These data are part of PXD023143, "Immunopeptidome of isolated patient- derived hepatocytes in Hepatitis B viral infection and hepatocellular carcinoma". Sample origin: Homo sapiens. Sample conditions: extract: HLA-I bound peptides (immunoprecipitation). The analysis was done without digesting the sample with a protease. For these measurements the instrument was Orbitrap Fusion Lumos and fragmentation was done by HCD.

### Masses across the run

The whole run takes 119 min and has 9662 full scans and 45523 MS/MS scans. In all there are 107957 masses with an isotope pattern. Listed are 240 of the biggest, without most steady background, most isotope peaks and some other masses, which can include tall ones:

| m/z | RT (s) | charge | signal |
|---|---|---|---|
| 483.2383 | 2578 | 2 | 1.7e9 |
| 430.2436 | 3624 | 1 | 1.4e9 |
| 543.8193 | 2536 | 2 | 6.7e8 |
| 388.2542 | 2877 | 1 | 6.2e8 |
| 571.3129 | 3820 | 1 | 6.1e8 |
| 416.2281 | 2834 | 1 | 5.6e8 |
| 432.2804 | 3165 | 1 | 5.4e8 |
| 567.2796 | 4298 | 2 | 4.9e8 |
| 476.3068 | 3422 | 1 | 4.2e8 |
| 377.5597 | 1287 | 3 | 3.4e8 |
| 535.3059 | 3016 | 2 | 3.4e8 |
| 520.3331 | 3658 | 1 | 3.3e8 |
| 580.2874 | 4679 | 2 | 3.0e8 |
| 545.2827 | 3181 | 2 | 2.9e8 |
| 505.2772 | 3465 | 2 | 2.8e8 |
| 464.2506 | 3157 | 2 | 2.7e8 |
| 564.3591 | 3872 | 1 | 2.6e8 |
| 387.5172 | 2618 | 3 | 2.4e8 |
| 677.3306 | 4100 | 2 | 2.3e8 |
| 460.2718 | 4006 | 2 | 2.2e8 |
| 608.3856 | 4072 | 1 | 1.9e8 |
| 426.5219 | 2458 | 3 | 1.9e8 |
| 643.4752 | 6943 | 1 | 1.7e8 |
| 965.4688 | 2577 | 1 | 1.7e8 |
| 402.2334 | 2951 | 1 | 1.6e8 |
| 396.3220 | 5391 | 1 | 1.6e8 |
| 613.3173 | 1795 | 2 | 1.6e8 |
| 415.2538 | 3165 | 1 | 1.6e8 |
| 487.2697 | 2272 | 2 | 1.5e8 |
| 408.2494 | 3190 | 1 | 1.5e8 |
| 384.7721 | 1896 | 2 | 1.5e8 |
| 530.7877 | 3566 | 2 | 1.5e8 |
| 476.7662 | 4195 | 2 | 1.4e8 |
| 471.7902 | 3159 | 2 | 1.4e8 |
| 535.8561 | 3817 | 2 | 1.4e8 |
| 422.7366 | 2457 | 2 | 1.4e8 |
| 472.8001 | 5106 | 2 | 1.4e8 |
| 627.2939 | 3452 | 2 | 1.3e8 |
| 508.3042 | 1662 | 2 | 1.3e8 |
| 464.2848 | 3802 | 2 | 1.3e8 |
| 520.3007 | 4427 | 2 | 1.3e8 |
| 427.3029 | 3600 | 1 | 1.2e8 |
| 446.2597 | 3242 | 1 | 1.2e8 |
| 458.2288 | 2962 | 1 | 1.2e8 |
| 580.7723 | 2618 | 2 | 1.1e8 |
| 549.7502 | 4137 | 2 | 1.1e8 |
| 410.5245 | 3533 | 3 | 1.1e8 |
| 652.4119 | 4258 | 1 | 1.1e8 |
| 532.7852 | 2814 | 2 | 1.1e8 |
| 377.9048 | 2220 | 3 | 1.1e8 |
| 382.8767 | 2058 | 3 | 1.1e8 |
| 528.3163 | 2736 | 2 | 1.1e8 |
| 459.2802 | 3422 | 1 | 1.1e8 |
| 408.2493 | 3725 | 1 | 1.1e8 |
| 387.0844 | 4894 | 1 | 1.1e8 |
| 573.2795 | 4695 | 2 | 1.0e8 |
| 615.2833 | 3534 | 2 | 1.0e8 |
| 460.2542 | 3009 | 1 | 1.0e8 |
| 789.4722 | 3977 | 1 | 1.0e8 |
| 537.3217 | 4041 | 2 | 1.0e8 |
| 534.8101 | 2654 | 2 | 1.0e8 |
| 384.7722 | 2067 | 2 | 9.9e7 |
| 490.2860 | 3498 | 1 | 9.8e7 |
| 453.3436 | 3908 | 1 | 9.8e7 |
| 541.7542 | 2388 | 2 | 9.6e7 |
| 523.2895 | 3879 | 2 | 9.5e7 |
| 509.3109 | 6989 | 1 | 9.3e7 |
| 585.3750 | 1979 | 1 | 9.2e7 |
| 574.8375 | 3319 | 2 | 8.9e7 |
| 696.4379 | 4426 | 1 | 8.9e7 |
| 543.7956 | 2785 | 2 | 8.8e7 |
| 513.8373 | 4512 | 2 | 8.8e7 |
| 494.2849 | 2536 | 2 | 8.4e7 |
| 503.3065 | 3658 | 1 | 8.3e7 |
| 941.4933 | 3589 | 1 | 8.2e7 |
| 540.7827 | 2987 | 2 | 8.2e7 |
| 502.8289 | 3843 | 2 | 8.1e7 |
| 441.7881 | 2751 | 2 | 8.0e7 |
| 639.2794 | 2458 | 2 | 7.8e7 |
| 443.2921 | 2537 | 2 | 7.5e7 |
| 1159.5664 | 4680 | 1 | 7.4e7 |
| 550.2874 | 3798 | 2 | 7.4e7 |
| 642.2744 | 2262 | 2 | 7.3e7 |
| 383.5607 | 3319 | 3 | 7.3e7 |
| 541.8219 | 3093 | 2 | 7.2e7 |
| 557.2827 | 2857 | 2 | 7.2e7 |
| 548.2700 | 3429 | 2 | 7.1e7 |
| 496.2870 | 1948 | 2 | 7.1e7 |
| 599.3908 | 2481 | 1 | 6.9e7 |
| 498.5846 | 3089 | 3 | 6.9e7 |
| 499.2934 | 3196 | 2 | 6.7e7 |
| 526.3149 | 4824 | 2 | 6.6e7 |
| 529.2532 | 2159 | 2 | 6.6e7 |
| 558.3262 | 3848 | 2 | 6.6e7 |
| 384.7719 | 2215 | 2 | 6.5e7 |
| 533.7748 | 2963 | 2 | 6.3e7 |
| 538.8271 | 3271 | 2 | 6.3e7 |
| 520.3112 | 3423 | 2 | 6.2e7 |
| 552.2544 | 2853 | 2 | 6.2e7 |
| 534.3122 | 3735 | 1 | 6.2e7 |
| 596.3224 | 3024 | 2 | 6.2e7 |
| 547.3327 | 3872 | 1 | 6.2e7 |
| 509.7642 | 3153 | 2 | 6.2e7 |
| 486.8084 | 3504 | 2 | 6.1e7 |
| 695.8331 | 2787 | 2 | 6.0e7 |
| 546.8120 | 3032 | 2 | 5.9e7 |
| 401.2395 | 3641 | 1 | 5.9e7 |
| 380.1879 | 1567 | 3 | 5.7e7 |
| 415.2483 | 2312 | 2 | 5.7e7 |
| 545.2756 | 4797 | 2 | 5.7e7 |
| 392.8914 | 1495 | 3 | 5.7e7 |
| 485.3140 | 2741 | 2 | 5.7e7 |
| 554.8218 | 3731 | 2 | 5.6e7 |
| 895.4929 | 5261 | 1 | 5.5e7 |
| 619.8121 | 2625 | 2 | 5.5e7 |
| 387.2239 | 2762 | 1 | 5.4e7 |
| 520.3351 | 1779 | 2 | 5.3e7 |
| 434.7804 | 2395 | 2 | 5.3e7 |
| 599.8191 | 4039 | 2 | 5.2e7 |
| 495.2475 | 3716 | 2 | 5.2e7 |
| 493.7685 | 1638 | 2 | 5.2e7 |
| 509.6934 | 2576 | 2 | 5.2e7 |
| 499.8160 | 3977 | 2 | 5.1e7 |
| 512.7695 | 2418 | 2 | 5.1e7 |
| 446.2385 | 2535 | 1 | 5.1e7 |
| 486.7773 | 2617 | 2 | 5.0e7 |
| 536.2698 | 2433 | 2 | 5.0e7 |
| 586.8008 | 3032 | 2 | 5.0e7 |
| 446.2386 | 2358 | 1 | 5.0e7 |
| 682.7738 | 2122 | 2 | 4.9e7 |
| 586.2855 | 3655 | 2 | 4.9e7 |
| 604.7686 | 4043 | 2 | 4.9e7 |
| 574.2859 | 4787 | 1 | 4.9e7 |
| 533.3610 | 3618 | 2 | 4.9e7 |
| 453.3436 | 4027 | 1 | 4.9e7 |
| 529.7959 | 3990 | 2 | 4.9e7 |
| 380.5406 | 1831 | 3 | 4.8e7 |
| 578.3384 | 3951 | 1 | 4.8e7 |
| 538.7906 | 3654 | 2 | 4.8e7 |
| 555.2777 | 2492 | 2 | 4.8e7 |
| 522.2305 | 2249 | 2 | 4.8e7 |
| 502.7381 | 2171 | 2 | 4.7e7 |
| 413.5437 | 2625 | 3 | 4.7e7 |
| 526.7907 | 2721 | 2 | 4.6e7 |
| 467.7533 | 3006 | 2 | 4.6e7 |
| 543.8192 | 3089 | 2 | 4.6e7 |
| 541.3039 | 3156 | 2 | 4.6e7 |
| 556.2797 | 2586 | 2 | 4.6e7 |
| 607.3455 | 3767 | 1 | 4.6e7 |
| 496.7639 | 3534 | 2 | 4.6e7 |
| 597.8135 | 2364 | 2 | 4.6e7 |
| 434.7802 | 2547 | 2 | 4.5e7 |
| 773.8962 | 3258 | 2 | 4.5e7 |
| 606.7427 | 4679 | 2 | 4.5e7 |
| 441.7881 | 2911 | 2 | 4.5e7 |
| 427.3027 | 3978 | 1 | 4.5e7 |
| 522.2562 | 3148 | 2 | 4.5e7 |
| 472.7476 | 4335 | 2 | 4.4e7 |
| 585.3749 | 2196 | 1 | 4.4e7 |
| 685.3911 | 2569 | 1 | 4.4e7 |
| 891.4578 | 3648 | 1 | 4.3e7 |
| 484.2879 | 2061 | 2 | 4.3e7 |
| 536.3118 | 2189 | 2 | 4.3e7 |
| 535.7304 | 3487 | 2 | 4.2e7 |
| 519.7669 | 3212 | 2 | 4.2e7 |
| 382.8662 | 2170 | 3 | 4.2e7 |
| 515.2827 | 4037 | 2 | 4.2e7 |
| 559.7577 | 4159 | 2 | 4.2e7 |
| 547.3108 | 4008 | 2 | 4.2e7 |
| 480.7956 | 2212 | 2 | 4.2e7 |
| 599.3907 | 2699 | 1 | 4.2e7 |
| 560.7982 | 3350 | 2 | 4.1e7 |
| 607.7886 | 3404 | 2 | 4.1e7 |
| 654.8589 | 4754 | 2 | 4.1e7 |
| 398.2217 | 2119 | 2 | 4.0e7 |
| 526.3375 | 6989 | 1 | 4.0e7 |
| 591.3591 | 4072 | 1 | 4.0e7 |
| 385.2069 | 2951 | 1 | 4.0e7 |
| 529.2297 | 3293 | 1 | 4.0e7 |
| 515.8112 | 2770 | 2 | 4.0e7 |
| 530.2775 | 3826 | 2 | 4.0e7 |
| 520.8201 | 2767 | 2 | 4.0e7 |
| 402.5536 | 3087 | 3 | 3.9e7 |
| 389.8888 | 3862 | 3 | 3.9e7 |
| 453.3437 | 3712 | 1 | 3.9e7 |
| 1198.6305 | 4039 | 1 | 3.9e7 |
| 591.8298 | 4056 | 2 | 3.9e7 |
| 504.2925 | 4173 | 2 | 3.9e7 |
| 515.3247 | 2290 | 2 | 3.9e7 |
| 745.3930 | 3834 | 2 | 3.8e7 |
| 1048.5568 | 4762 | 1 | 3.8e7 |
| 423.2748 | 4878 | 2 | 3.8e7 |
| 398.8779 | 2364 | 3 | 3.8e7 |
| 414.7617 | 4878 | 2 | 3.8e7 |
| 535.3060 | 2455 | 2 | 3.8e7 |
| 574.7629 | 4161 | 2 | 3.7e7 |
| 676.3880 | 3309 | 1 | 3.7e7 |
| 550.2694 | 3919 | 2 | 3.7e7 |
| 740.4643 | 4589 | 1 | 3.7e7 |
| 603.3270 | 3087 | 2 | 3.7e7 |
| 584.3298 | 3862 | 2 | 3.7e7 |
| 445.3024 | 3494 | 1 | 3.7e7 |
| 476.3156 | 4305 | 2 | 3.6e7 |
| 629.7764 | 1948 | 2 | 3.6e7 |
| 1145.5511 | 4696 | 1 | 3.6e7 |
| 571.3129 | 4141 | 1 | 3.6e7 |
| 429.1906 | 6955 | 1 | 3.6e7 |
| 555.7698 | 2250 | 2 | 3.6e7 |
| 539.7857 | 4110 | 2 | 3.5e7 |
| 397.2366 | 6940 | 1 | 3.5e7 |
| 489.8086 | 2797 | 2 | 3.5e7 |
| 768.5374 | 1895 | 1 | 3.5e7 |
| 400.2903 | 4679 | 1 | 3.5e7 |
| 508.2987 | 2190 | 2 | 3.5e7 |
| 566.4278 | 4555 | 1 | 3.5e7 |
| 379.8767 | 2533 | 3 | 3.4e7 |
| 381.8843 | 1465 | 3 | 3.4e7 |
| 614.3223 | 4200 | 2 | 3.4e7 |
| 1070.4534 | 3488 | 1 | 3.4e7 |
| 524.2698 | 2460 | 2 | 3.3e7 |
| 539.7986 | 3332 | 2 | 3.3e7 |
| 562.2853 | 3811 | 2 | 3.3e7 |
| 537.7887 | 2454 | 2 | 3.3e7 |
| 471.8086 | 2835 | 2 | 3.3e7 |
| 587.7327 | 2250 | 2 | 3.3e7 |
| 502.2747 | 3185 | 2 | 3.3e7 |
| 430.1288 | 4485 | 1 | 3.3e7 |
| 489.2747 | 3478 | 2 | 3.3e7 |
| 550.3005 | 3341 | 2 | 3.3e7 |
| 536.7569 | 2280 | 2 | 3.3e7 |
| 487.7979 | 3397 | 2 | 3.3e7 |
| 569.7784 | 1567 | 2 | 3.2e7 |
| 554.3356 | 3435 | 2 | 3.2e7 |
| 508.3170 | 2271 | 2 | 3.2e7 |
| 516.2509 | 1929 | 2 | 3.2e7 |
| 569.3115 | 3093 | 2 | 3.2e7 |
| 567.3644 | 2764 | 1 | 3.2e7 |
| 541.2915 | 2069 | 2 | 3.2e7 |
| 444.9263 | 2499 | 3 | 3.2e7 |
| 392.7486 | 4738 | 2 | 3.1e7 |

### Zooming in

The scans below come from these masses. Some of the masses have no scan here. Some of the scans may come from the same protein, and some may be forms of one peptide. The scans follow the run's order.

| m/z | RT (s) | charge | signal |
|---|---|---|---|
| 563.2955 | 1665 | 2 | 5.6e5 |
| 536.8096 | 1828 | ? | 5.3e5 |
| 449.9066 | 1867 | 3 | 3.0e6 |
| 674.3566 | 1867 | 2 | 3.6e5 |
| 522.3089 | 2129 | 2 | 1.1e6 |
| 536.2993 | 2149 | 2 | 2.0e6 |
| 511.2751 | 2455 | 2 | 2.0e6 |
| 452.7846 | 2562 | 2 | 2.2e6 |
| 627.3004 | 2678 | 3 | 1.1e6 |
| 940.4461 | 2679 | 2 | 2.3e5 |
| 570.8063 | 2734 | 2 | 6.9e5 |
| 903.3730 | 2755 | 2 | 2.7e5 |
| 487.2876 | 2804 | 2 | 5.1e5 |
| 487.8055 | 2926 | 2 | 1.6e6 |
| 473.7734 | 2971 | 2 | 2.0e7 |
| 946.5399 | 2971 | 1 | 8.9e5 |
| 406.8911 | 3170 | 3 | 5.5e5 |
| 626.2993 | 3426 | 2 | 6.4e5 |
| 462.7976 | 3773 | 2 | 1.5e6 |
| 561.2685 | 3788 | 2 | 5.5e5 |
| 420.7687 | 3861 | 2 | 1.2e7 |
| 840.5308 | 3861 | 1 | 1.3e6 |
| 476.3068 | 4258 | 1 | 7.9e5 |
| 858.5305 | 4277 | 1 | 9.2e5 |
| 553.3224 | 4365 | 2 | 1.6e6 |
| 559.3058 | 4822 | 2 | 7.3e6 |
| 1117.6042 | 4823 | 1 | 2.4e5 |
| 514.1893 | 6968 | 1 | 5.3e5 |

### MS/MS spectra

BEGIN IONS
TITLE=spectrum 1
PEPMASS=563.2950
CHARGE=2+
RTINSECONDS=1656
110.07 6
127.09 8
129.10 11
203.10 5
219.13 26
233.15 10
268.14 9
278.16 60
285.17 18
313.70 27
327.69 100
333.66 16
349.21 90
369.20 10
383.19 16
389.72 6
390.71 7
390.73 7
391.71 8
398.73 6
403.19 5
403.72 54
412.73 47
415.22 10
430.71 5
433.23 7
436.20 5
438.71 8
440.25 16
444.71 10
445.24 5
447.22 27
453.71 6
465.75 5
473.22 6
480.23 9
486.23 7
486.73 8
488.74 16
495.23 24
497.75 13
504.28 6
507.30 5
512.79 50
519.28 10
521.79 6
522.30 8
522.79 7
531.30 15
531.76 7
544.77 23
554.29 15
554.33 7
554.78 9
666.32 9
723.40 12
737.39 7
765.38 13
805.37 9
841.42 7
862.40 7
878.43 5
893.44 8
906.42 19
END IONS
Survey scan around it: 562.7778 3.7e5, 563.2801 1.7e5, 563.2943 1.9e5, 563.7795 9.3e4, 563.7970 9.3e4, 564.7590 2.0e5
Putative peptide: QRPHM(ox)VQTL (prob. 0.99)
From: Receptor-type tyrosine-protein phosphatase alpha (PTPRA, P18433) (or a close relative)
Fragment assignments:
| m/z | ion |
|---|---|
| 110.07 | immonium H |
| 233.15 | y2 |
| 268.14 | b2-NH3 |
| 285.17 | b2 |
| 333.66 | b5++ |
| 383.19 | b6++ |
| 438.71 | b7-NH3++ |
| 447.22 | b7++ |
| 488.74 | b8-H2O++ |
| 497.75 | b8++ |
| 519.28 | b4 |
| 531.30 | prec-CH4SO++ |
| 554.29 | prec-H2O++ |
| 554.78 | prec-NH3++ |
| 666.32 | b5 |
| 737.39 | a6 |
| 765.38 | b6 |
| 841.42 | y7 |
| 893.44 | b7 |

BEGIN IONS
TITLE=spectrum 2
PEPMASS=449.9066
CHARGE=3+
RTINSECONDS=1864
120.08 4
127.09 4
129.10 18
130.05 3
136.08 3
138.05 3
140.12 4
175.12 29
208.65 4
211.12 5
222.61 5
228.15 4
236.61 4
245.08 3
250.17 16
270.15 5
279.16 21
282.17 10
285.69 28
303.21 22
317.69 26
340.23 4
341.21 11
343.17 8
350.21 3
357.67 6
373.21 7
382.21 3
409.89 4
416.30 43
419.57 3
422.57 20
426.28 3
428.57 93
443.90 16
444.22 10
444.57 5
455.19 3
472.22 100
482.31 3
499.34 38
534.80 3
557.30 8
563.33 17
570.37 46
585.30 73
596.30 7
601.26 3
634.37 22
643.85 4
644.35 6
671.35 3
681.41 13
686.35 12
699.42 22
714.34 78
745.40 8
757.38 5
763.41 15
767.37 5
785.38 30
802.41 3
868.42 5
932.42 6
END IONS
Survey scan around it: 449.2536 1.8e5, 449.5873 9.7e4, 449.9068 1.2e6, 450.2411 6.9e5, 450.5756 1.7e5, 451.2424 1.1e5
Putative peptide: ARDEIEAM(ox)IKR (prob. 0.99)
From: Protein mono-ADP-ribosyltransferase PARP14 (PARP14, Q460N5)
Fragment assignments:
| m/z | ion |
|---|---|
| 175.12 | y1 |
| 208.65 | y3++ |
| 211.12 | b2-NH3 |
| 228.15 | b2 |
| 236.61 | b4++ |
| 245.08 | internal DE |
| 250.17 | y4-CH4SO++ |
| 282.17 | y4++ |
| 285.69 | y5-CH4SO++ |
| 303.21 | y2 |
| 317.69 | y5++ |
| 343.17 | b3 |
| 350.21 | y6-CH4SO++ |
| 357.67 | b6++ |
| 373.21 | y6-H2O++ |
| 382.21 | y6++ |
| 416.30 | y3 |
| 428.57 | prec-CH4SO+++ |
| 443.90 | prec-H2O+++ |
| 444.22 | a4 |
| 455.19 | b4-NH3 |
| 472.22 | b4 |
| 499.34 | y4-CH4SO |
| 557.30 | a5 |
| 563.33 | y4 |
| 570.37 | y5-CH4SO |
| 585.30 | b5 |
| 634.37 | y5 |
| 686.35 | a6 |
| 699.42 | y6-CH4SO |
| 714.34 | b6 |
| 745.40 | y6-H2O |
| 757.38 | a7 |
| 763.41 | y6 |
| 767.37 | b7-H2O |
| 785.38 | b7 |
| 868.42 | b8-CH4SO |
| 932.42 | b8 |

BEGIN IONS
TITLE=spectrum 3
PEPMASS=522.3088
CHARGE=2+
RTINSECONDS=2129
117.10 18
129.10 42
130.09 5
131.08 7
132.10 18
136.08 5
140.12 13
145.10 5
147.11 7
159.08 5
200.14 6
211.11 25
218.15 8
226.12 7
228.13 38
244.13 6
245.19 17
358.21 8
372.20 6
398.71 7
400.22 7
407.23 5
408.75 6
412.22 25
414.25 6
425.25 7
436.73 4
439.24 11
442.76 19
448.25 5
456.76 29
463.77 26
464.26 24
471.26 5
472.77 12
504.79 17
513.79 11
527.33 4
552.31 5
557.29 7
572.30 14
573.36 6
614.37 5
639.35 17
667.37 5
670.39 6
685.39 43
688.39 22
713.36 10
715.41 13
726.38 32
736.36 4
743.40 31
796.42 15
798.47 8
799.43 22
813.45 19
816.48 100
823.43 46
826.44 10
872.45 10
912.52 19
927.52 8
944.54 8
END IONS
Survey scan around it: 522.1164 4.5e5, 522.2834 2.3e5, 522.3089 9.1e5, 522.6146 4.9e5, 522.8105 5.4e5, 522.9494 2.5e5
Putative peptide: VQKDKAELI (prob. 0.99)
From: Vitamin K-dependent gamma-carboxylase (GGCX, P38435)
Fragment assignments:
| m/z | ion |
|---|---|
| 132.10 | y1 |
| 200.14 | a2 |
| 211.11 | b2-NH3 |
| 228.13 | b2 |
| 244.13 | internal KD |
| 245.19 | y2 |
| 400.22 | b7++ |
| 408.75 | y7++ |
| 448.25 | b8-NH3++ |
| 456.76 | b8++ |
| 463.77 | y8-H2O++ |
| 464.26 | y8-NH3++ |
| 471.26 | b4 |
| 472.77 | y8++ |
| 573.36 | y5 |
| 670.39 | b6 |
| 688.39 | y6 |
| 798.47 | y7-H2O |
| 799.43 | b7 |
| 816.48 | y7 |
| 912.52 | b8 |
| 927.52 | y8-NH3 |
| 944.54 | y8 |

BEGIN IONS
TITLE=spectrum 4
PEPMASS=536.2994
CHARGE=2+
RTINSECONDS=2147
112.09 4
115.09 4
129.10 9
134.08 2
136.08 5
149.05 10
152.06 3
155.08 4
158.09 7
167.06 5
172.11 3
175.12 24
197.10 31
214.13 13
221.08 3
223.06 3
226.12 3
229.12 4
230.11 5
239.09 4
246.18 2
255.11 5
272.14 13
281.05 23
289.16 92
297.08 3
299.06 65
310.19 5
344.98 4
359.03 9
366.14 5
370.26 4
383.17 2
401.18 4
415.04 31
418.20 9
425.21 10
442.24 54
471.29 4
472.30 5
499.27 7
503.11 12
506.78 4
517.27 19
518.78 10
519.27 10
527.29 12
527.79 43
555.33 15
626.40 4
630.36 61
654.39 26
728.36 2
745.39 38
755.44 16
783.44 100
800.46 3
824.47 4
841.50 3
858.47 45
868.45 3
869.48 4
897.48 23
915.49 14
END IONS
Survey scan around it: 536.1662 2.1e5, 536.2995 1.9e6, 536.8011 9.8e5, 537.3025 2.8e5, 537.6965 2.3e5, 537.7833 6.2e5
Putative peptide: GRIDIVENR (prob. 0.99)
From: Argininosuccinate synthase (ASS1, P00966)
Fragment assignments:
| m/z | ion |
|---|---|
| 112.09 | immonium R-NH3 |
| 158.09 | y1-NH3 |
| 175.12 | y1 |
| 197.10 | b2-NH3 |
| 214.13 | b2 |
| 229.12 | internal ID |
| 272.14 | y2-NH3 |
| 289.16 | y2 |
| 310.19 | b3-NH3 |
| 401.18 | y3-NH3 |
| 418.20 | y3 |
| 425.21 | b4-NH3 |
| 442.24 | b4 |
| 499.27 | y8-NH3++ |
| 517.27 | y4 |
| 527.29 | prec-H2O++ |
| 527.79 | prec-NH3++ |
| 555.33 | b5 |
| 626.40 | a6 |
| 630.36 | y5 |
| 654.39 | b6 |
| 728.36 | y6-NH3 |
| 745.39 | y6 |
| 755.44 | a7 |
| 783.44 | b7 |
| 858.47 | y7 |
| 869.48 | a8 |
| 897.48 | b8 |

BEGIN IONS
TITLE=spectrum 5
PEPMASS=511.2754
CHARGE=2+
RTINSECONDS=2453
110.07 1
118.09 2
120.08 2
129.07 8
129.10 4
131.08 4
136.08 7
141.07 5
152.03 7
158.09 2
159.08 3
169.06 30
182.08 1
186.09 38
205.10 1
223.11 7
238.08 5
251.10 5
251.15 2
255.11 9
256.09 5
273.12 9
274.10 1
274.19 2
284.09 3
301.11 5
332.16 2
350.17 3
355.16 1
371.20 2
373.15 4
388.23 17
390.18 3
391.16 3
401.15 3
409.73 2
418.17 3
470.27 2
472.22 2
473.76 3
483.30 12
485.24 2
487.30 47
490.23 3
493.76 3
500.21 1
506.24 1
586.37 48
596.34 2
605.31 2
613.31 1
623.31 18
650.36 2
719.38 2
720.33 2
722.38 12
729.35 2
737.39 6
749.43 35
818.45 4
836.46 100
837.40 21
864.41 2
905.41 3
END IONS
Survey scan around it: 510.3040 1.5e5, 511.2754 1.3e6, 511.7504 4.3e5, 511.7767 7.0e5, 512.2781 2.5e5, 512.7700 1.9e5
Putative peptide: GQSYVVNRV (prob. 0.99)
From: 6-phosphofructo-2-kinase/fructose-2,6-bisphosphatase 4 (PFKFB4, Q16877)
Fragment assignments:
| m/z | ion |
|---|---|
| 118.09 | y1 |
| 136.08 | immonium Y |
| 158.09 | a2 |
| 169.06 | b2-NH3 |
| 186.09 | b2 |
| 223.11 | internal SY-CO |
| 251.10 | internal SY |
| 255.11 | b3-H2O |
| 256.09 | b3-NH3 |
| 273.12 | b3 |
| 274.19 | y2 |
| 332.16 | internal SYV-H2O |
| 350.17 | internal SYV |
| 371.20 | y3-NH3 |
| 388.23 | y3 |
| 409.73 | y7-H2O++ |
| 418.17 | b4-H2O |
| 470.27 | y4-NH3 |
| 473.76 | y8-H2O++ |
| 487.30 | y4 |
| 586.37 | y5 |
| 749.43 | y6 |
| 818.45 | y7-H2O |
| 836.46 | y7 |

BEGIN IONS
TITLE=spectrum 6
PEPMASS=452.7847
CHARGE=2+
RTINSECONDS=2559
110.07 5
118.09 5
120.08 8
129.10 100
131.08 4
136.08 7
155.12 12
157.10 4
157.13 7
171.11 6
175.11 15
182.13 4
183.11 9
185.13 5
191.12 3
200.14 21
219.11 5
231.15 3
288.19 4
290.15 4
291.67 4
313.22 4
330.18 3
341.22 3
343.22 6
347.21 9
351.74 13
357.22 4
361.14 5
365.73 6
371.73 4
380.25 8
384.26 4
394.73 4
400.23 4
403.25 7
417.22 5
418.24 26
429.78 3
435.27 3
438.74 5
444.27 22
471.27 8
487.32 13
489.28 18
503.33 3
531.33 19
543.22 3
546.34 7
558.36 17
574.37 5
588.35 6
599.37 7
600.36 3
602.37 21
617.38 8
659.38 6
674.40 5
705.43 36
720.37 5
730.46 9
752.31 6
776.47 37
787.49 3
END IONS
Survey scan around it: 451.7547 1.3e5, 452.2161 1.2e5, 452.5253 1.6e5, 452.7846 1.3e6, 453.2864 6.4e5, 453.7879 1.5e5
Putative peptide: KAFAKALGV (prob. 0.99)
From: Alpha-1,3-mannosyl-glycoprotein 2-beta-N-acetylglucosaminyltransferase (MGAT1, P26572)
Fragment assignments:
| m/z | ion |
|---|---|
| 118.09 | y1 |
| 120.08 | immonium F |
| 157.10 | y2-H2O |
| 157.13 | internal AL-CO |
| 171.11 | internal LG |
| 175.11 | y2 |
| 182.13 | b2-H2O |
| 183.11 | b2-NH3 |
| 185.13 | internal AL |
| 191.12 | internal AF-CO |
| 200.14 | b2 |
| 219.11 | internal AF |
| 288.19 | y3 |
| 290.15 | internal AFA |
| 313.22 | internal KAL |
| 330.18 | b3-NH3 |
| 341.22 | y4-H2O |
| 347.21 | b3 |
| 357.22 | b7-NH3++ |
| 365.73 | b7++ |
| 384.26 | internal AKAL |
| 400.23 | b4-H2O |
| 418.24 | b4 |
| 444.27 | prec-NH3++ |
| 487.32 | y5 |
| 546.34 | b5 |
| 558.36 | y6 |
| 599.37 | b6-H2O |
| 617.38 | b6 |
| 705.43 | y7 |
| 730.46 | b7 |
| 776.47 | y8 |
| 787.49 | b8 |

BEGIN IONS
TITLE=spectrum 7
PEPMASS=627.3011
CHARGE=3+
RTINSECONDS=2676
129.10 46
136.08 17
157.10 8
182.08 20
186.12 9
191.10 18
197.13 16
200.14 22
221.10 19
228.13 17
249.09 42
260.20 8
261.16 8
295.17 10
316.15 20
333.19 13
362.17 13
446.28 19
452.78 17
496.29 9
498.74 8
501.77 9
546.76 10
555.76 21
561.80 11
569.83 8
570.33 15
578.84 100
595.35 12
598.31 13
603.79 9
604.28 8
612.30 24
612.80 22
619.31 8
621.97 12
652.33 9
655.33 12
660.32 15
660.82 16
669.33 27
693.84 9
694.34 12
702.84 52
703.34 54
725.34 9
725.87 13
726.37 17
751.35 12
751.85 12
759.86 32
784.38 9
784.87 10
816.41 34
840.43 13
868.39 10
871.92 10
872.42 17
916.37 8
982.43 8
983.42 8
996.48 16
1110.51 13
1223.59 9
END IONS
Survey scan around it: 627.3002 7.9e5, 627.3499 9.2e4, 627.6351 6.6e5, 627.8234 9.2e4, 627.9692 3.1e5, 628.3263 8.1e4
Putative peptide: M(ox)TLNPRAPTDDDKNIY (prob. 0.90)
From: Low affinity immunoglobulin gamma Fc region receptor II-a (FCGR2A, P12318) (or a close relative)
Fragment assignments:
| m/z | ion |
|---|---|
| 136.08 | immonium Y |
| 182.08 | y1 |
| 221.10 | a2 |
| 249.09 | b2 |
| 295.17 | y2 |
| 362.17 | b3 |
| 652.33 | y5 |
| 693.84 | y12-H2O++ |
| 694.34 | y12-H2O++ M+1 |
| 702.84 | y12++ |
| 703.34 | y12++ M+1 |
| 751.35 | y13-NH3++ |
| 751.85 | y13-NH3++ M+1 |
| 759.86 | y13++ |
| 816.41 | y14++ |
| 983.42 | y8 |

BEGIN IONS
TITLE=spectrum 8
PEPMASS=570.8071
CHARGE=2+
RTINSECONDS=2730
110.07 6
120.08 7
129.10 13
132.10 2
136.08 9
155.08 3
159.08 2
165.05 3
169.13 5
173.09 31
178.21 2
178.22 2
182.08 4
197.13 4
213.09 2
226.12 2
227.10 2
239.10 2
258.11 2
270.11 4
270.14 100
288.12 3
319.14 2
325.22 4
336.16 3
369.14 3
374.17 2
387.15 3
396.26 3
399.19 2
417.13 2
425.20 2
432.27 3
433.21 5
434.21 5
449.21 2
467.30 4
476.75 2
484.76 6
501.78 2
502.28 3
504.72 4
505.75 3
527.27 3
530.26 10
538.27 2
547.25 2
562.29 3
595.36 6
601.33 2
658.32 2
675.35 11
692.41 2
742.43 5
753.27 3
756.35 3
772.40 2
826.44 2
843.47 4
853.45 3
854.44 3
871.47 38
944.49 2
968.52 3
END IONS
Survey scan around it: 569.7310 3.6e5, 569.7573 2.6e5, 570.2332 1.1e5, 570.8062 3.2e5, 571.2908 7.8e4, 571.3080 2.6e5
Putative peptide: PVKAAQFEPPG (prob. 0.99)
From: Low affinity immunoglobulin gamma Fc region receptor II-a (FCGR2A, P12318) (or a close relative)
Fragment assignments:
| m/z | ion |
|---|---|
| 120.08 | immonium F |
| 155.08 | y2-H2O |
| 169.13 | a2 |
| 173.09 | y2 |
| 197.13 | b2 |
| 227.10 | internal EP |
| 270.14 | y3 |
| 325.22 | b3 |
| 374.17 | internal FEP |
| 396.26 | b4 |
| 399.19 | y4 |
| 467.30 | b5 |
| 484.76 | b9++ |
| 562.29 | prec-NH3++ |
| 595.36 | b6 |
| 742.43 | b7 |
| 843.47 | a8 |
| 853.45 | b8-H2O |
| 854.44 | b8-NH3 |
| 871.47 | b8 |
| 944.49 | y9 |
| 968.52 | b9 |

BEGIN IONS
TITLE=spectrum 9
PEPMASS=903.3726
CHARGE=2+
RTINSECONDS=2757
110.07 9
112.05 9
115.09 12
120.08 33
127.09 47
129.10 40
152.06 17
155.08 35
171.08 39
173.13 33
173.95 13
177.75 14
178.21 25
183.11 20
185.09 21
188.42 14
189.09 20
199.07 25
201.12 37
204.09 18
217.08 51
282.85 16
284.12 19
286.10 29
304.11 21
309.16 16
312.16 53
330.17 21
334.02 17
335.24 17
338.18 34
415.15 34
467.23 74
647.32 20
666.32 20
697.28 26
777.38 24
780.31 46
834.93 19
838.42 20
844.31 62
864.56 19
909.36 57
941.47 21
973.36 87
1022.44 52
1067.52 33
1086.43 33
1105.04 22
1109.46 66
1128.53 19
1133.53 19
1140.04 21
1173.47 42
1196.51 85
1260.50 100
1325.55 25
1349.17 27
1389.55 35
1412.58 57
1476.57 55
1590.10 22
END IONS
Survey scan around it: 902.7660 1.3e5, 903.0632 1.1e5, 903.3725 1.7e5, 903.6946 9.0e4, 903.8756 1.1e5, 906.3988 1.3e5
Putative peptide: LSESESSLEM(ox)DDERY (prob. 0.99)
From: Coiled-coil domain-containing protein 6 (CCDC6, Q16204)
Fragment assignments:
| m/z | ion |
|---|---|
| 173.13 | a2 |
| 183.11 | b2-H2O |
| 201.12 | b2 |
| 286.10 | internal SES-H2O |
| 304.11 | internal SES |
| 312.16 | b3-H2O |
| 330.17 | b3 |
| 338.18 | y2 |
| 467.23 | y3 |
| 697.28 | y5 |
| 780.31 | y6-CH4SO |
| 844.31 | y6 |
| 909.36 | y7-CH4SO |
| 973.36 | y7 |
| 1022.44 | y8-CH4SO |
| 1086.43 | y8 |
| 1109.46 | b10 |
| 1173.47 | y9 |
| 1196.51 | y10-CH4SO |
| 1260.50 | y10 |
| 1325.55 | y11-CH4SO |
| 1389.55 | y11 |
| 1412.58 | y12-CH4SO |
| 1476.57 | y12 |

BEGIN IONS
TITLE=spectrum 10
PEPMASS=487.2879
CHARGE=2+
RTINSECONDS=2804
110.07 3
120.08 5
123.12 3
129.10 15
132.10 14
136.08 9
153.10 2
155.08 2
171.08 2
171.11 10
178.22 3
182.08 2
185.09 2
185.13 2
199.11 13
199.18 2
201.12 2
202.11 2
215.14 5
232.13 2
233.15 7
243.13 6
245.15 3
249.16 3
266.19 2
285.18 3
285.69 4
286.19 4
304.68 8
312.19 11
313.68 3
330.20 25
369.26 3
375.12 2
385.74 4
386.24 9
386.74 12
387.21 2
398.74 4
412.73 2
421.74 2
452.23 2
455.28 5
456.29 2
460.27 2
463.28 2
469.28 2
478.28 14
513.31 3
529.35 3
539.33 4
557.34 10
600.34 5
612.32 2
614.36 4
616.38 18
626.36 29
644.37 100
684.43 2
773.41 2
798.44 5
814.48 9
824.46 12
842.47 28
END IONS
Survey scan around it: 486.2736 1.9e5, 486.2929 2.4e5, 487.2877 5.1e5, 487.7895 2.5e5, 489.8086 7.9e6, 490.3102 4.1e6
Putative peptide: RVLSTSPTI (prob. 0.99)
From: IQ domain-containing protein E (IQCE, Q6IPM2)
Fragment assignments:
| m/z | ion |
|---|---|
| 132.10 | y1 |
| 171.11 | internal PT-CO |
| 185.09 | internal SP |
| 199.11 | internal PT |
| 201.12 | internal LS |
| 215.14 | y2-H2O |
| 233.15 | y2 |
| 312.19 | y3-H2O |
| 313.68 | b6-H2O++ |
| 330.20 | y3 |
| 369.26 | b3 |
| 412.73 | b8-H2O++ |
| 421.74 | b8++ |
| 456.29 | b4 |
| 478.28 | prec-H2O++ |
| 529.35 | a5 |
| 539.33 | b5-H2O |
| 557.34 | b5 |
| 616.38 | a6 |
| 626.36 | b6-H2O |
| 644.37 | b6 |
| 814.48 | a8 |
| 824.46 | b8-H2O |
| 842.47 | b8 |

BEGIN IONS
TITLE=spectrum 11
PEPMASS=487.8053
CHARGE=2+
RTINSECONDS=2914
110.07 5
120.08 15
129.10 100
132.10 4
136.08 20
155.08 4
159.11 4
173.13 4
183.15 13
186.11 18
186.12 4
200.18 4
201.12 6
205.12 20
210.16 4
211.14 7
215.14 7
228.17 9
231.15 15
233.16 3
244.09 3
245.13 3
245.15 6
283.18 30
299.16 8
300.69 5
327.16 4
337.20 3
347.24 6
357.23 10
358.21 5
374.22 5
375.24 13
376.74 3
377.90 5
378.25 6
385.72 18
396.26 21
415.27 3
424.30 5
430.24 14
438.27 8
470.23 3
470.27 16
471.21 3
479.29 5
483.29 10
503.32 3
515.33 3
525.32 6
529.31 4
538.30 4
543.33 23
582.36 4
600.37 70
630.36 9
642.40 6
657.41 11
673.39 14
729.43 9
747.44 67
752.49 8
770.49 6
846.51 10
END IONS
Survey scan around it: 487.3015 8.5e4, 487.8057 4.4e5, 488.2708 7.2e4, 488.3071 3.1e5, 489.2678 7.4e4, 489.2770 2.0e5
Putative peptide: KVFPGKISV (prob. 0.99)
From: Mucin-13 (MUC13, Q9H3R2)
Fragment assignments:
| m/z | ion |
|---|---|
| 120.08 | immonium F |
| 155.08 | internal PG |
| 173.13 | internal IS-CO |
| 186.12 | internal GK |
| 200.18 | a2 |
| 201.12 | internal IS |
| 205.12 | y2 |
| 210.16 | b2-H2O |
| 211.14 | b2-NH3 |
| 215.14 | y4-NH3++ |
| 228.17 | b2 |
| 245.13 | internal FP |
| 283.18 | internal PGK |
| 300.69 | y6++ |
| 347.24 | a3 |
| 357.23 | b3-H2O |
| 358.21 | b3-NH3 |
| 374.22 | y7++ |
| 375.24 | b3 |
| 376.74 | b7-H2O++ |
| 396.26 | internal PGKI |
| 430.24 | internal FPGK |
| 479.29 | prec-NH3++ |
| 483.29 | internal PGKIS |
| 503.32 | y5 |
| 529.31 | b5 |
| 582.36 | y6-H2O |
| 600.37 | y6 |
| 657.41 | b6 |
| 729.43 | y7-H2O |
| 747.44 | y7 |
| 752.49 | b7-H2O |
| 770.49 | b7 |
| 846.51 | y8 |

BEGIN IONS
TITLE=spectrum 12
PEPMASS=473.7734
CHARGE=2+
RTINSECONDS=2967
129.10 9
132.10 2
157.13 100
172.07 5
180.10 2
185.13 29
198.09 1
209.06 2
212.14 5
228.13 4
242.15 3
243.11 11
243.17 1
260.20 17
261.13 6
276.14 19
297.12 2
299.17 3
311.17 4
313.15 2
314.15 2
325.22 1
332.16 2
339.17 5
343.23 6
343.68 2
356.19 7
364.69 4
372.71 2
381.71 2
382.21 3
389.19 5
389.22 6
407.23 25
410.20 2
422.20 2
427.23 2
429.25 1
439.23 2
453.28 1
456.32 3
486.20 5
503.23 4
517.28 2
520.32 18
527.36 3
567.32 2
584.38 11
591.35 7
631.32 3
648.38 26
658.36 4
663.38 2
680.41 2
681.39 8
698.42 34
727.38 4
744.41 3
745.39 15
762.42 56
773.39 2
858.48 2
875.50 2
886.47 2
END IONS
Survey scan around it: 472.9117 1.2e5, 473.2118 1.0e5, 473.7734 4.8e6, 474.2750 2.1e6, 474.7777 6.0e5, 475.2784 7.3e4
Putative peptide: ALNGAIM(ox)KI (prob. 0.99)
From: 15-hydroxyprostaglandin dehydrogenase [NAD(+)] (HPGD, P15428)
Fragment assignments:
| m/z | ion |
|---|---|
| 132.10 | y1 |
| 157.13 | a2 |
| 172.07 | internal NG |
| 185.13 | b2 |
| 228.13 | internal LN |
| 242.15 | internal GAI |
| 243.11 | internal NGA |
| 243.17 | y2-NH3 |
| 260.20 | y2 |
| 261.13 | internal IM(ox) |
| 276.14 | internal M(ox)K |
| 299.17 | b3 |
| 332.16 | internal AIM(ox) |
| 339.17 | b4-NH3 |
| 343.23 | y3-CH4SO |
| 356.19 | b4 |
| 381.71 | y7++ |
| 389.19 | internal GAIM(ox) |
| 389.22 | y3-H2O |
| 407.23 | y3 |
| 410.20 | b5-NH3 |
| 427.23 | b5 |
| 456.32 | y4-CH4SO |
| 520.32 | y4 |
| 527.36 | y5-CH4SO |
| 584.38 | y6-CH4SO |
| 591.35 | y5 |
| 648.38 | y6 |
| 698.42 | y7-CH4SO |
| 745.39 | y7-NH3 |
| 762.42 | y7 |
| 858.48 | y8-NH3 |
| 875.50 | y8 |

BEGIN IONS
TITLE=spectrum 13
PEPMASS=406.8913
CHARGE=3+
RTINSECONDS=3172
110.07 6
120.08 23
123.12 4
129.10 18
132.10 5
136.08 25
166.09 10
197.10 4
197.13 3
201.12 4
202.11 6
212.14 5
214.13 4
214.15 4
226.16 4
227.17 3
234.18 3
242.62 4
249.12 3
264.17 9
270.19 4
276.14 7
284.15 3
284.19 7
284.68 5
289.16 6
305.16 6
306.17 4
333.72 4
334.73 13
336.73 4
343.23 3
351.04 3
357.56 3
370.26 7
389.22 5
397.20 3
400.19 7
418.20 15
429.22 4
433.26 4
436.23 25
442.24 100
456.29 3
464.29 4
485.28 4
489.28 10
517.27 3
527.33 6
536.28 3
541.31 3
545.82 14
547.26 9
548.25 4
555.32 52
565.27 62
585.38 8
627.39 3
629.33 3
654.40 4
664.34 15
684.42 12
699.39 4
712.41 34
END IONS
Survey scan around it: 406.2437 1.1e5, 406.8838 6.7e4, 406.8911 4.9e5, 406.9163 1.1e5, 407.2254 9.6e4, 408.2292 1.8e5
Against scan 4, this peptide measures about 147.07 Da heavier. The peaks in common include scan 4's b2, b4, b5 and b6. Moved by the same mass: that scan's y2 to 436.23 (y3 here), y3 to 565.27 (y4 here), y4 to 664.34 (y5 here).
Putative peptide: GRIDIVENRF (prob. 0.99)
From: Argininosuccinate synthase (ASS1, P00966)
Fragment assignments:
| m/z | ion |
|---|---|
| 120.08 | immonium F |
| 166.09 | y1 |
| 197.10 | b2-NH3 |
| 214.13 | b2 |
| 270.19 | internal RI |
| 305.16 | y2-NH3 |
| 389.22 | y6++ |
| 400.19 | internal ENR |
| 436.23 | y3 |
| 442.24 | b4 |
| 527.33 | a5 |
| 547.26 | y4-H2O |
| 555.32 | b5 |
| 565.27 | y4 |
| 654.40 | b6 |
| 664.34 | y5 |

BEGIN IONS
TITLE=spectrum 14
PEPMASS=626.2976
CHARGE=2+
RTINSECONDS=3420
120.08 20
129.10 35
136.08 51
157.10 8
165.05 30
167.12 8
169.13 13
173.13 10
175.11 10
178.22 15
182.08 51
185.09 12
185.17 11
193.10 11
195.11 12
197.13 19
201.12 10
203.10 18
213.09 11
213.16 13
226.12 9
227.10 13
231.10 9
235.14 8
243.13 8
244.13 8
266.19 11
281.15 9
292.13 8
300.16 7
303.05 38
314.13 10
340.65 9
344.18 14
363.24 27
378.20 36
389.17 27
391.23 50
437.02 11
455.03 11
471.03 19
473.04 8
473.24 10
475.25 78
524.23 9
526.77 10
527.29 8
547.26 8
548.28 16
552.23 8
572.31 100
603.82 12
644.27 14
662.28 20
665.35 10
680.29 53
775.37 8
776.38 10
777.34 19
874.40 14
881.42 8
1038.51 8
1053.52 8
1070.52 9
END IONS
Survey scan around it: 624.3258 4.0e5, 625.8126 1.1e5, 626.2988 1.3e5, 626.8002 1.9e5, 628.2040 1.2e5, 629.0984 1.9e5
Putative peptide: TTEGYQPPPVY (prob. 0.99)
From: Synaptogyrin-2 (SYNGR2, O43760) (or a close relative)
Fragment assignments:
| m/z | ion |
|---|---|
| 136.08 | immonium Y |
| 167.12 | internal PP-CO |
| 169.13 | internal PV-CO |
| 175.11 | a2 |
| 182.08 | y1 |
| 185.09 | b2-H2O |
| 195.11 | internal PP |
| 197.13 | internal PV |
| 203.10 | b2 |
| 213.09 | internal TE-H2O |
| 226.12 | internal QP |
| 231.10 | internal TE |
| 281.15 | y2 |
| 292.13 | internal YQ |
| 314.13 | b3-H2O |
| 378.20 | y3 |
| 391.23 | internal PPPV |
| 475.25 | y4 |
| 524.23 | a5 |
| 552.23 | b5 |
| 572.31 | y5 |
| 662.28 | b6-H2O |
| 680.29 | b6 |
| 777.34 | b7 |
| 874.40 | b8 |
| 1070.52 | b10 |

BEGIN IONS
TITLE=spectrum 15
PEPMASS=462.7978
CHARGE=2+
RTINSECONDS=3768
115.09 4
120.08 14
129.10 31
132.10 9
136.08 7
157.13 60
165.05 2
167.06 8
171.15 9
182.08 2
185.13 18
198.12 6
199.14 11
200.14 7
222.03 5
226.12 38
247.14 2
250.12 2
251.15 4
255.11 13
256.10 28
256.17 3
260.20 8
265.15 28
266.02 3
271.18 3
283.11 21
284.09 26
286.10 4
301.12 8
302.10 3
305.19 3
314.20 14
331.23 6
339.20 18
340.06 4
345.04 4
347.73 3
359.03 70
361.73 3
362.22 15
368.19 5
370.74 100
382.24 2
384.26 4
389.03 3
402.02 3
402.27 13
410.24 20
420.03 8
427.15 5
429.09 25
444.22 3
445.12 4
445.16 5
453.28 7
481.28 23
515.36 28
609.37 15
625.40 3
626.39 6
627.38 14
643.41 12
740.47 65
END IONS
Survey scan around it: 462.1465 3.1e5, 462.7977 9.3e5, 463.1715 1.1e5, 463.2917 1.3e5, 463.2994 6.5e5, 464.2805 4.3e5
Putative peptide: ALPQIAAKI (prob. 0.99)
From: Flotillin-2 (FLOT2, Q14254)
Fragment assignments:
| m/z | ion |
|---|---|
| 132.10 | y1 |
| 157.13 | a2 |
| 185.13 | b2 |
| 256.17 | internal IAA |
| 260.20 | y2 |
| 271.18 | internal AAK |
| 331.23 | y3 |
| 339.20 | internal LPQ |
| 362.22 | y7-NH3++ |
| 370.74 | y7++ |
| 382.24 | a4 |
| 384.26 | y4-H2O |
| 402.27 | y4 |
| 410.24 | b4 |
| 481.28 | internal PQIAA |
| 515.36 | y5 |
| 609.37 | internal PQIAAK |
| 626.39 | y6-NH3 |
| 643.41 | y6 |
| 740.47 | y7 |

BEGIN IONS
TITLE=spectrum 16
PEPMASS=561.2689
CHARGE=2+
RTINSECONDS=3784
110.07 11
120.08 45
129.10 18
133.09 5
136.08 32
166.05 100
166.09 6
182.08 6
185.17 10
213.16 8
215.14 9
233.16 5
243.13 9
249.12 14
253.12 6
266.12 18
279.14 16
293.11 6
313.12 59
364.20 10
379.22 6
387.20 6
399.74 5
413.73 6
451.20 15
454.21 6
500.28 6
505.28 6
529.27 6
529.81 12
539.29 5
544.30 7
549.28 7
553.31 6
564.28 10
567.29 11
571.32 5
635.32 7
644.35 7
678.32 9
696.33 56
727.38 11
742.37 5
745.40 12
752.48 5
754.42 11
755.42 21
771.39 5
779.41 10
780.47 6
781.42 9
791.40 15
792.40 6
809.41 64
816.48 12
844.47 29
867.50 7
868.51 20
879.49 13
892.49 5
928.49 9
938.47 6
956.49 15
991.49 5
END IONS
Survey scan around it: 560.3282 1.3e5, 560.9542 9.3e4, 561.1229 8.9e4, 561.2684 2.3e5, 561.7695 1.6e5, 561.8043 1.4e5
Putative peptide: HQTSLELFM(ox) (prob. 0.99)
From: Argininosuccinate synthase (ASS1, P00966)
Fragment assignments:
| m/z | ion |
|---|---|
| 110.07 | immonium H |
| 120.08 | immonium F |
| 166.05 | y1 |
| 215.14 | internal LE-CO |
| 243.13 | internal LE |
| 249.12 | y2-CH4SO |
| 266.12 | b2 |
| 313.12 | y2 |
| 454.21 | b4 |
| 529.27 | prec-CH4SO++ |
| 539.29 | a5 |
| 549.28 | b5-H2O |
| 567.29 | b5 |
| 678.32 | b6-H2O |
| 696.33 | b6 |
| 781.42 | a7 |
| 791.40 | b7-H2O |
| 809.41 | b7 |
| 928.49 | a8 |
| 938.47 | b8-H2O |
| 956.49 | b8 |

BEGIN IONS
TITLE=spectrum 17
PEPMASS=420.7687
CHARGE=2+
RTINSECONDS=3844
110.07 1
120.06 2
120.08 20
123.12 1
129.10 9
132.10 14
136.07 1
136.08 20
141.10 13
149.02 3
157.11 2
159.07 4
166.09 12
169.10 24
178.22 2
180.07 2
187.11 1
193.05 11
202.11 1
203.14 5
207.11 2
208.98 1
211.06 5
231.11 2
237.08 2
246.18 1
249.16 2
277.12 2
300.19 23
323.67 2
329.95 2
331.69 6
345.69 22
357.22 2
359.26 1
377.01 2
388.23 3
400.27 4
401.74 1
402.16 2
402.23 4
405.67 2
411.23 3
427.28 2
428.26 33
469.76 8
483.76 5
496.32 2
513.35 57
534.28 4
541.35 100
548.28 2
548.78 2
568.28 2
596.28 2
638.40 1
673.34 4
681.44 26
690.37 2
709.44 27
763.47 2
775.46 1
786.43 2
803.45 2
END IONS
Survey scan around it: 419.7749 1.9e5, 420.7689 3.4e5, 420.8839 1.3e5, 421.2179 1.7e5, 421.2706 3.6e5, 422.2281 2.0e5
Putative peptide: RSIAIPAI (prob. 0.90)
From: Protein mono-ADP-ribosyltransferase PARP14 (PARP14, Q460N5)
Fragment assignments:
| m/z | ion |
|---|---|
| 132.10 | y1 |
| 203.14 | y2 |
| 300.19 | y3 |
| 357.22 | b3 |
| 400.27 | a4 |
| 411.23 | b4-NH3 |
| 428.26 | b4 |
| 513.35 | a5 |
| 541.35 | b5 |
| 638.40 | b6 |
| 681.44 | a7 |
| 709.44 | b7 |

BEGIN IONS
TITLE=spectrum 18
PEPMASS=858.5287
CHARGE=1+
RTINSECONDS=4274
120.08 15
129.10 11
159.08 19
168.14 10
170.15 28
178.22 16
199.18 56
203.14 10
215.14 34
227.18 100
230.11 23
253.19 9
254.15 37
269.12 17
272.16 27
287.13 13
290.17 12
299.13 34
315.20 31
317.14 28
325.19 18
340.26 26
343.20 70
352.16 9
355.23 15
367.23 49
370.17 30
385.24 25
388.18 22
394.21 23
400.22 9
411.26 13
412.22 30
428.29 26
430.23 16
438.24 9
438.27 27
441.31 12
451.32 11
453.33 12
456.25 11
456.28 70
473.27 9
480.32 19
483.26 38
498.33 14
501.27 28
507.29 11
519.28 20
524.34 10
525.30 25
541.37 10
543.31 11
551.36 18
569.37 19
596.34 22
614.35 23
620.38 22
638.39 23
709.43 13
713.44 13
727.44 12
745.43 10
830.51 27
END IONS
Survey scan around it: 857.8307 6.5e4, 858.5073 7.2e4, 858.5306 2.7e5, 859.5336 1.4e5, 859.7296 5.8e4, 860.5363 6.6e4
Putative peptide: IILTGASAL (prob. 0.99)
From: Acetyl-CoA carboxylase 2 (ACACB, O00763)
Fragment assignments:
| m/z | ion |
|---|---|
| 199.18 | a2 |
| 203.14 | y2 |
| 227.18 | b2 |
| 230.11 | internal TGA |
| 272.16 | y3-H2O |
| 287.13 | internal GASA |
| 290.17 | y3 |
| 317.14 | internal TGAS |
| 340.26 | b3 |
| 343.20 | y4-H2O |
| 385.24 | internal ILTG |
| 400.22 | y5-H2O |
| 441.31 | b4 |
| 480.32 | b5-H2O |
| 498.33 | b5 |
| 501.27 | y6-H2O |
| 519.28 | y6 |
| 541.37 | a6 |
| 551.36 | b6-H2O |
| 569.37 | b6 |
| 614.35 | y7-H2O |
| 638.39 | b7-H2O |
| 709.43 | b8-H2O |
| 727.44 | b8 |

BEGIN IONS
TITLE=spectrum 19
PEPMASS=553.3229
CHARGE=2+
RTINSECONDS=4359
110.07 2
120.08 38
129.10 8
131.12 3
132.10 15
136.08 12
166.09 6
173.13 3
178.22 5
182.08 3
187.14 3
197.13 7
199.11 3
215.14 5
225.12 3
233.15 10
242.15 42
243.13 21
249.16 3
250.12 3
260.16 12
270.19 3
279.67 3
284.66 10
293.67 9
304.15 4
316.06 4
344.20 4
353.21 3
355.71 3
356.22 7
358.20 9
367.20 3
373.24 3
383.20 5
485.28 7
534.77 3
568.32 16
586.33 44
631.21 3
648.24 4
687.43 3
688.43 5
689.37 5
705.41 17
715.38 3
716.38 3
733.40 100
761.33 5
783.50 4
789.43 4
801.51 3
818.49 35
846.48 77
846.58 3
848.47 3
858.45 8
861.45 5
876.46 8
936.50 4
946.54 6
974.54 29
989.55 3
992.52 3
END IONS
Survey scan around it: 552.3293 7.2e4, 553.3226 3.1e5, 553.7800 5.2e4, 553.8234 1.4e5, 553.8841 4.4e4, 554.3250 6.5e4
Putative peptide: RLSQTFLQL (prob. 0.95)
From: Dedicator of cytokinesis protein 2 (DOCK2, Q92608)
Fragment assignments:
| m/z | ion |
|---|---|
| 120.08 | immonium F |
| 132.10 | y1 |
| 242.15 | y2-H2O |
| 243.13 | y2-NH3 |
| 260.16 | y2 |
| 270.19 | b2 |
| 284.66 | b5-H2O++ |
| 293.67 | b5++ |
| 356.22 | y3-NH3 |
| 358.20 | b6-H2O++ |
| 367.20 | b6++ |
| 373.24 | y3 |
| 485.28 | b4 |
| 568.32 | b5-H2O |
| 586.33 | b5 |
| 705.41 | a6 |
| 715.38 | b6-H2O |
| 716.38 | b6-NH3 |
| 733.40 | b6 |
| 818.49 | a7 |
| 846.48 | b7 |
| 946.54 | a8 |
| 974.54 | b8 |

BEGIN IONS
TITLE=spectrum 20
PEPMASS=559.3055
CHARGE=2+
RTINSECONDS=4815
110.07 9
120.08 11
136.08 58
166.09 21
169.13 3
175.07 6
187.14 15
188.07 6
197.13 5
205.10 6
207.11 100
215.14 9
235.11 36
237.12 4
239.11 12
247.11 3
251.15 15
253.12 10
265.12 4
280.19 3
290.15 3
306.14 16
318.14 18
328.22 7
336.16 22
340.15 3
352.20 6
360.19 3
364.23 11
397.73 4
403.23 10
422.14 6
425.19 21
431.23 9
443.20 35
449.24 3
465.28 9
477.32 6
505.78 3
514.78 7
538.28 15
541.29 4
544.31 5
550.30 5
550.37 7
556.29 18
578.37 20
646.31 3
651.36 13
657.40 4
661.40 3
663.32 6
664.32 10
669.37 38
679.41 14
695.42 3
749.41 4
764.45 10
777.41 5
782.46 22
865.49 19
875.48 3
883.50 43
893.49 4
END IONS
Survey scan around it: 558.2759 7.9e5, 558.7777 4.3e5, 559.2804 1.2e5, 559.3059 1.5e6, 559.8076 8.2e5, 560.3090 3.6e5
Putative peptide: AYTLLLHTW (prob. 0.99)
From: Dedicator of cytokinesis protein 2 (DOCK2, Q92608)
Fragment assignments:
| m/z | ion |
|---|---|
| 110.07 | immonium H |
| 136.08 | immonium Y |
| 187.14 | internal TL-CO |
| 197.13 | internal TL-H2O |
| 205.10 | y1 |
| 207.11 | a2 |
| 215.14 | internal TL |
| 235.11 | b2 |
| 237.12 | internal YT-CO |
| 239.11 | internal HT |
| 247.11 | internal YT-H2O |
| 251.15 | internal LH |
| 265.12 | internal YT |
| 306.14 | y2 |
| 318.14 | b3-H2O |
| 328.22 | internal TLL |
| 336.16 | b3 |
| 352.20 | internal LHT |
| 364.23 | internal LLH |
| 397.73 | b7-H2O++ |
| 425.19 | y3-H2O |
| 431.23 | b4-H2O |
| 443.20 | y3 |
| 449.24 | b4 |
| 465.28 | internal LLHT |
| 477.32 | internal LLLH |
| 514.78 | y8-H2O++ |
| 538.28 | y4-H2O |
| 544.31 | b5-H2O |
| 550.30 | prec-H2O++ |
| 556.29 | y4 |
| 651.36 | y5-H2O |
| 657.40 | b6-H2O |
| 669.37 | y5 |
| 764.45 | y6-H2O |
| 782.46 | y6 |
| 865.49 | y7-H2O |
| 883.50 | y7 |

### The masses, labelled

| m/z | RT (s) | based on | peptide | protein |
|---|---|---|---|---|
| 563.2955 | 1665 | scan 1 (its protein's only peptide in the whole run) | QRPHM(ox)VQTL | PTPRA (or a close relative) (rests on one peptide) |
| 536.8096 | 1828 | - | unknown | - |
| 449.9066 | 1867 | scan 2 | ARDEIEAM(ox)IKR | PARP14 |
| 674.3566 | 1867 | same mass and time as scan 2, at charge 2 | ARDEIEAM(ox)IKR | PARP14 |
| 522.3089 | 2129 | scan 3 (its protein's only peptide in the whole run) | VQKDKAELI | GGCX (rests on one peptide) |
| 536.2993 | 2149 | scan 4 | GRIDIVENR | ASS1 |
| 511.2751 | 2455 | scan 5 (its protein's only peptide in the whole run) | GQSYVVNRV | PFKFB4 (rests on one peptide) |
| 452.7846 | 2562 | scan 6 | KAFAKALGV | MGAT1 |
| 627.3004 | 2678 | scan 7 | M(ox)TLNPRAPTDDDKNIY | FCGR2A (or a close relative) |
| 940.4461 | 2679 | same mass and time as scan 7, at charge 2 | M(ox)TLNPRAPTDDDKNIY | FCGR2A (or a close relative) |
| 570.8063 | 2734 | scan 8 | PVKAAQFEPPG | FCGR2A (or a close relative) |
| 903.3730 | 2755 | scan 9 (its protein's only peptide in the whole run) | LSESESSLEM(ox)DDERY | CCDC6 (rests on one peptide) |
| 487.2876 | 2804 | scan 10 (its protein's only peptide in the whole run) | RVLSTSPTI | IQCE (rests on one peptide) |
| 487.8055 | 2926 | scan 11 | KVFPGKISV | MUC13 |
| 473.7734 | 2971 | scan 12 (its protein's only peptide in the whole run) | ALNGAIM(ox)KI | HPGD (rests on one peptide) |
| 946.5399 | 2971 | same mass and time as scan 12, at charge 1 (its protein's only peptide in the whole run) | ALNGAIM(ox)KI | HPGD (rests on one peptide) |
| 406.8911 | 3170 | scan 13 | GRIDIVENRF | ASS1 |
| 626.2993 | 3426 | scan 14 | TTEGYQPPPVY | SYNGR2 (or a close relative) |
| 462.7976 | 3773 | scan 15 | ALPQIAAKI | FLOT2 |
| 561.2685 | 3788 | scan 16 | HQTSLELFM(ox) | ASS1 |
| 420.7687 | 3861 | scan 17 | RSIAIPAI | PARP14 |
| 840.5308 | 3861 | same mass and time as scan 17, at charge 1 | RSIAIPAI | PARP14 |
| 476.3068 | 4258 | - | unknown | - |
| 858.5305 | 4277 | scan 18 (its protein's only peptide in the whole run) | IILTGASAL | ACACB (rests on one peptide) |
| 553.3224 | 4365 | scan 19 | RLSQTFLQL | DOCK2 |
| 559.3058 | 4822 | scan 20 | AYTLLLHTW | DOCK2 |
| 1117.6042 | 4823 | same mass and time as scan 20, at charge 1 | AYTLLLHTW | DOCK2 |
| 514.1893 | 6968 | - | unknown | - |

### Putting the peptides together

- Scans 2 and 17: 2 peptides of Protein mono-ADP-ribosyltransferase PARP14 (PARP14, Q460N5). These scans cover residues 914-921 and 1507-1517 of its 1801 residues.
- Scans 4, 13 and 16: 3 peptides of Argininosuccinate synthase (ASS1, P00966). These scans cover residues 244-252 and 264-273 of its 412 residues.
- Scans 7 and 8: 2 peptides of Low affinity immunoglobulin gamma Fc region receptor II-a (FCGR2A, P12318). These scans cover residues 253-263 and 289-304 of its 317 residues. Each could also come from a close relative.
- Scans 19 and 20: 2 peptides of Dedicator of cytokinesis protein 2 (DOCK2, Q92608). These scans cover residues 1241-1249 and 1782-1790 of its 1830 residues.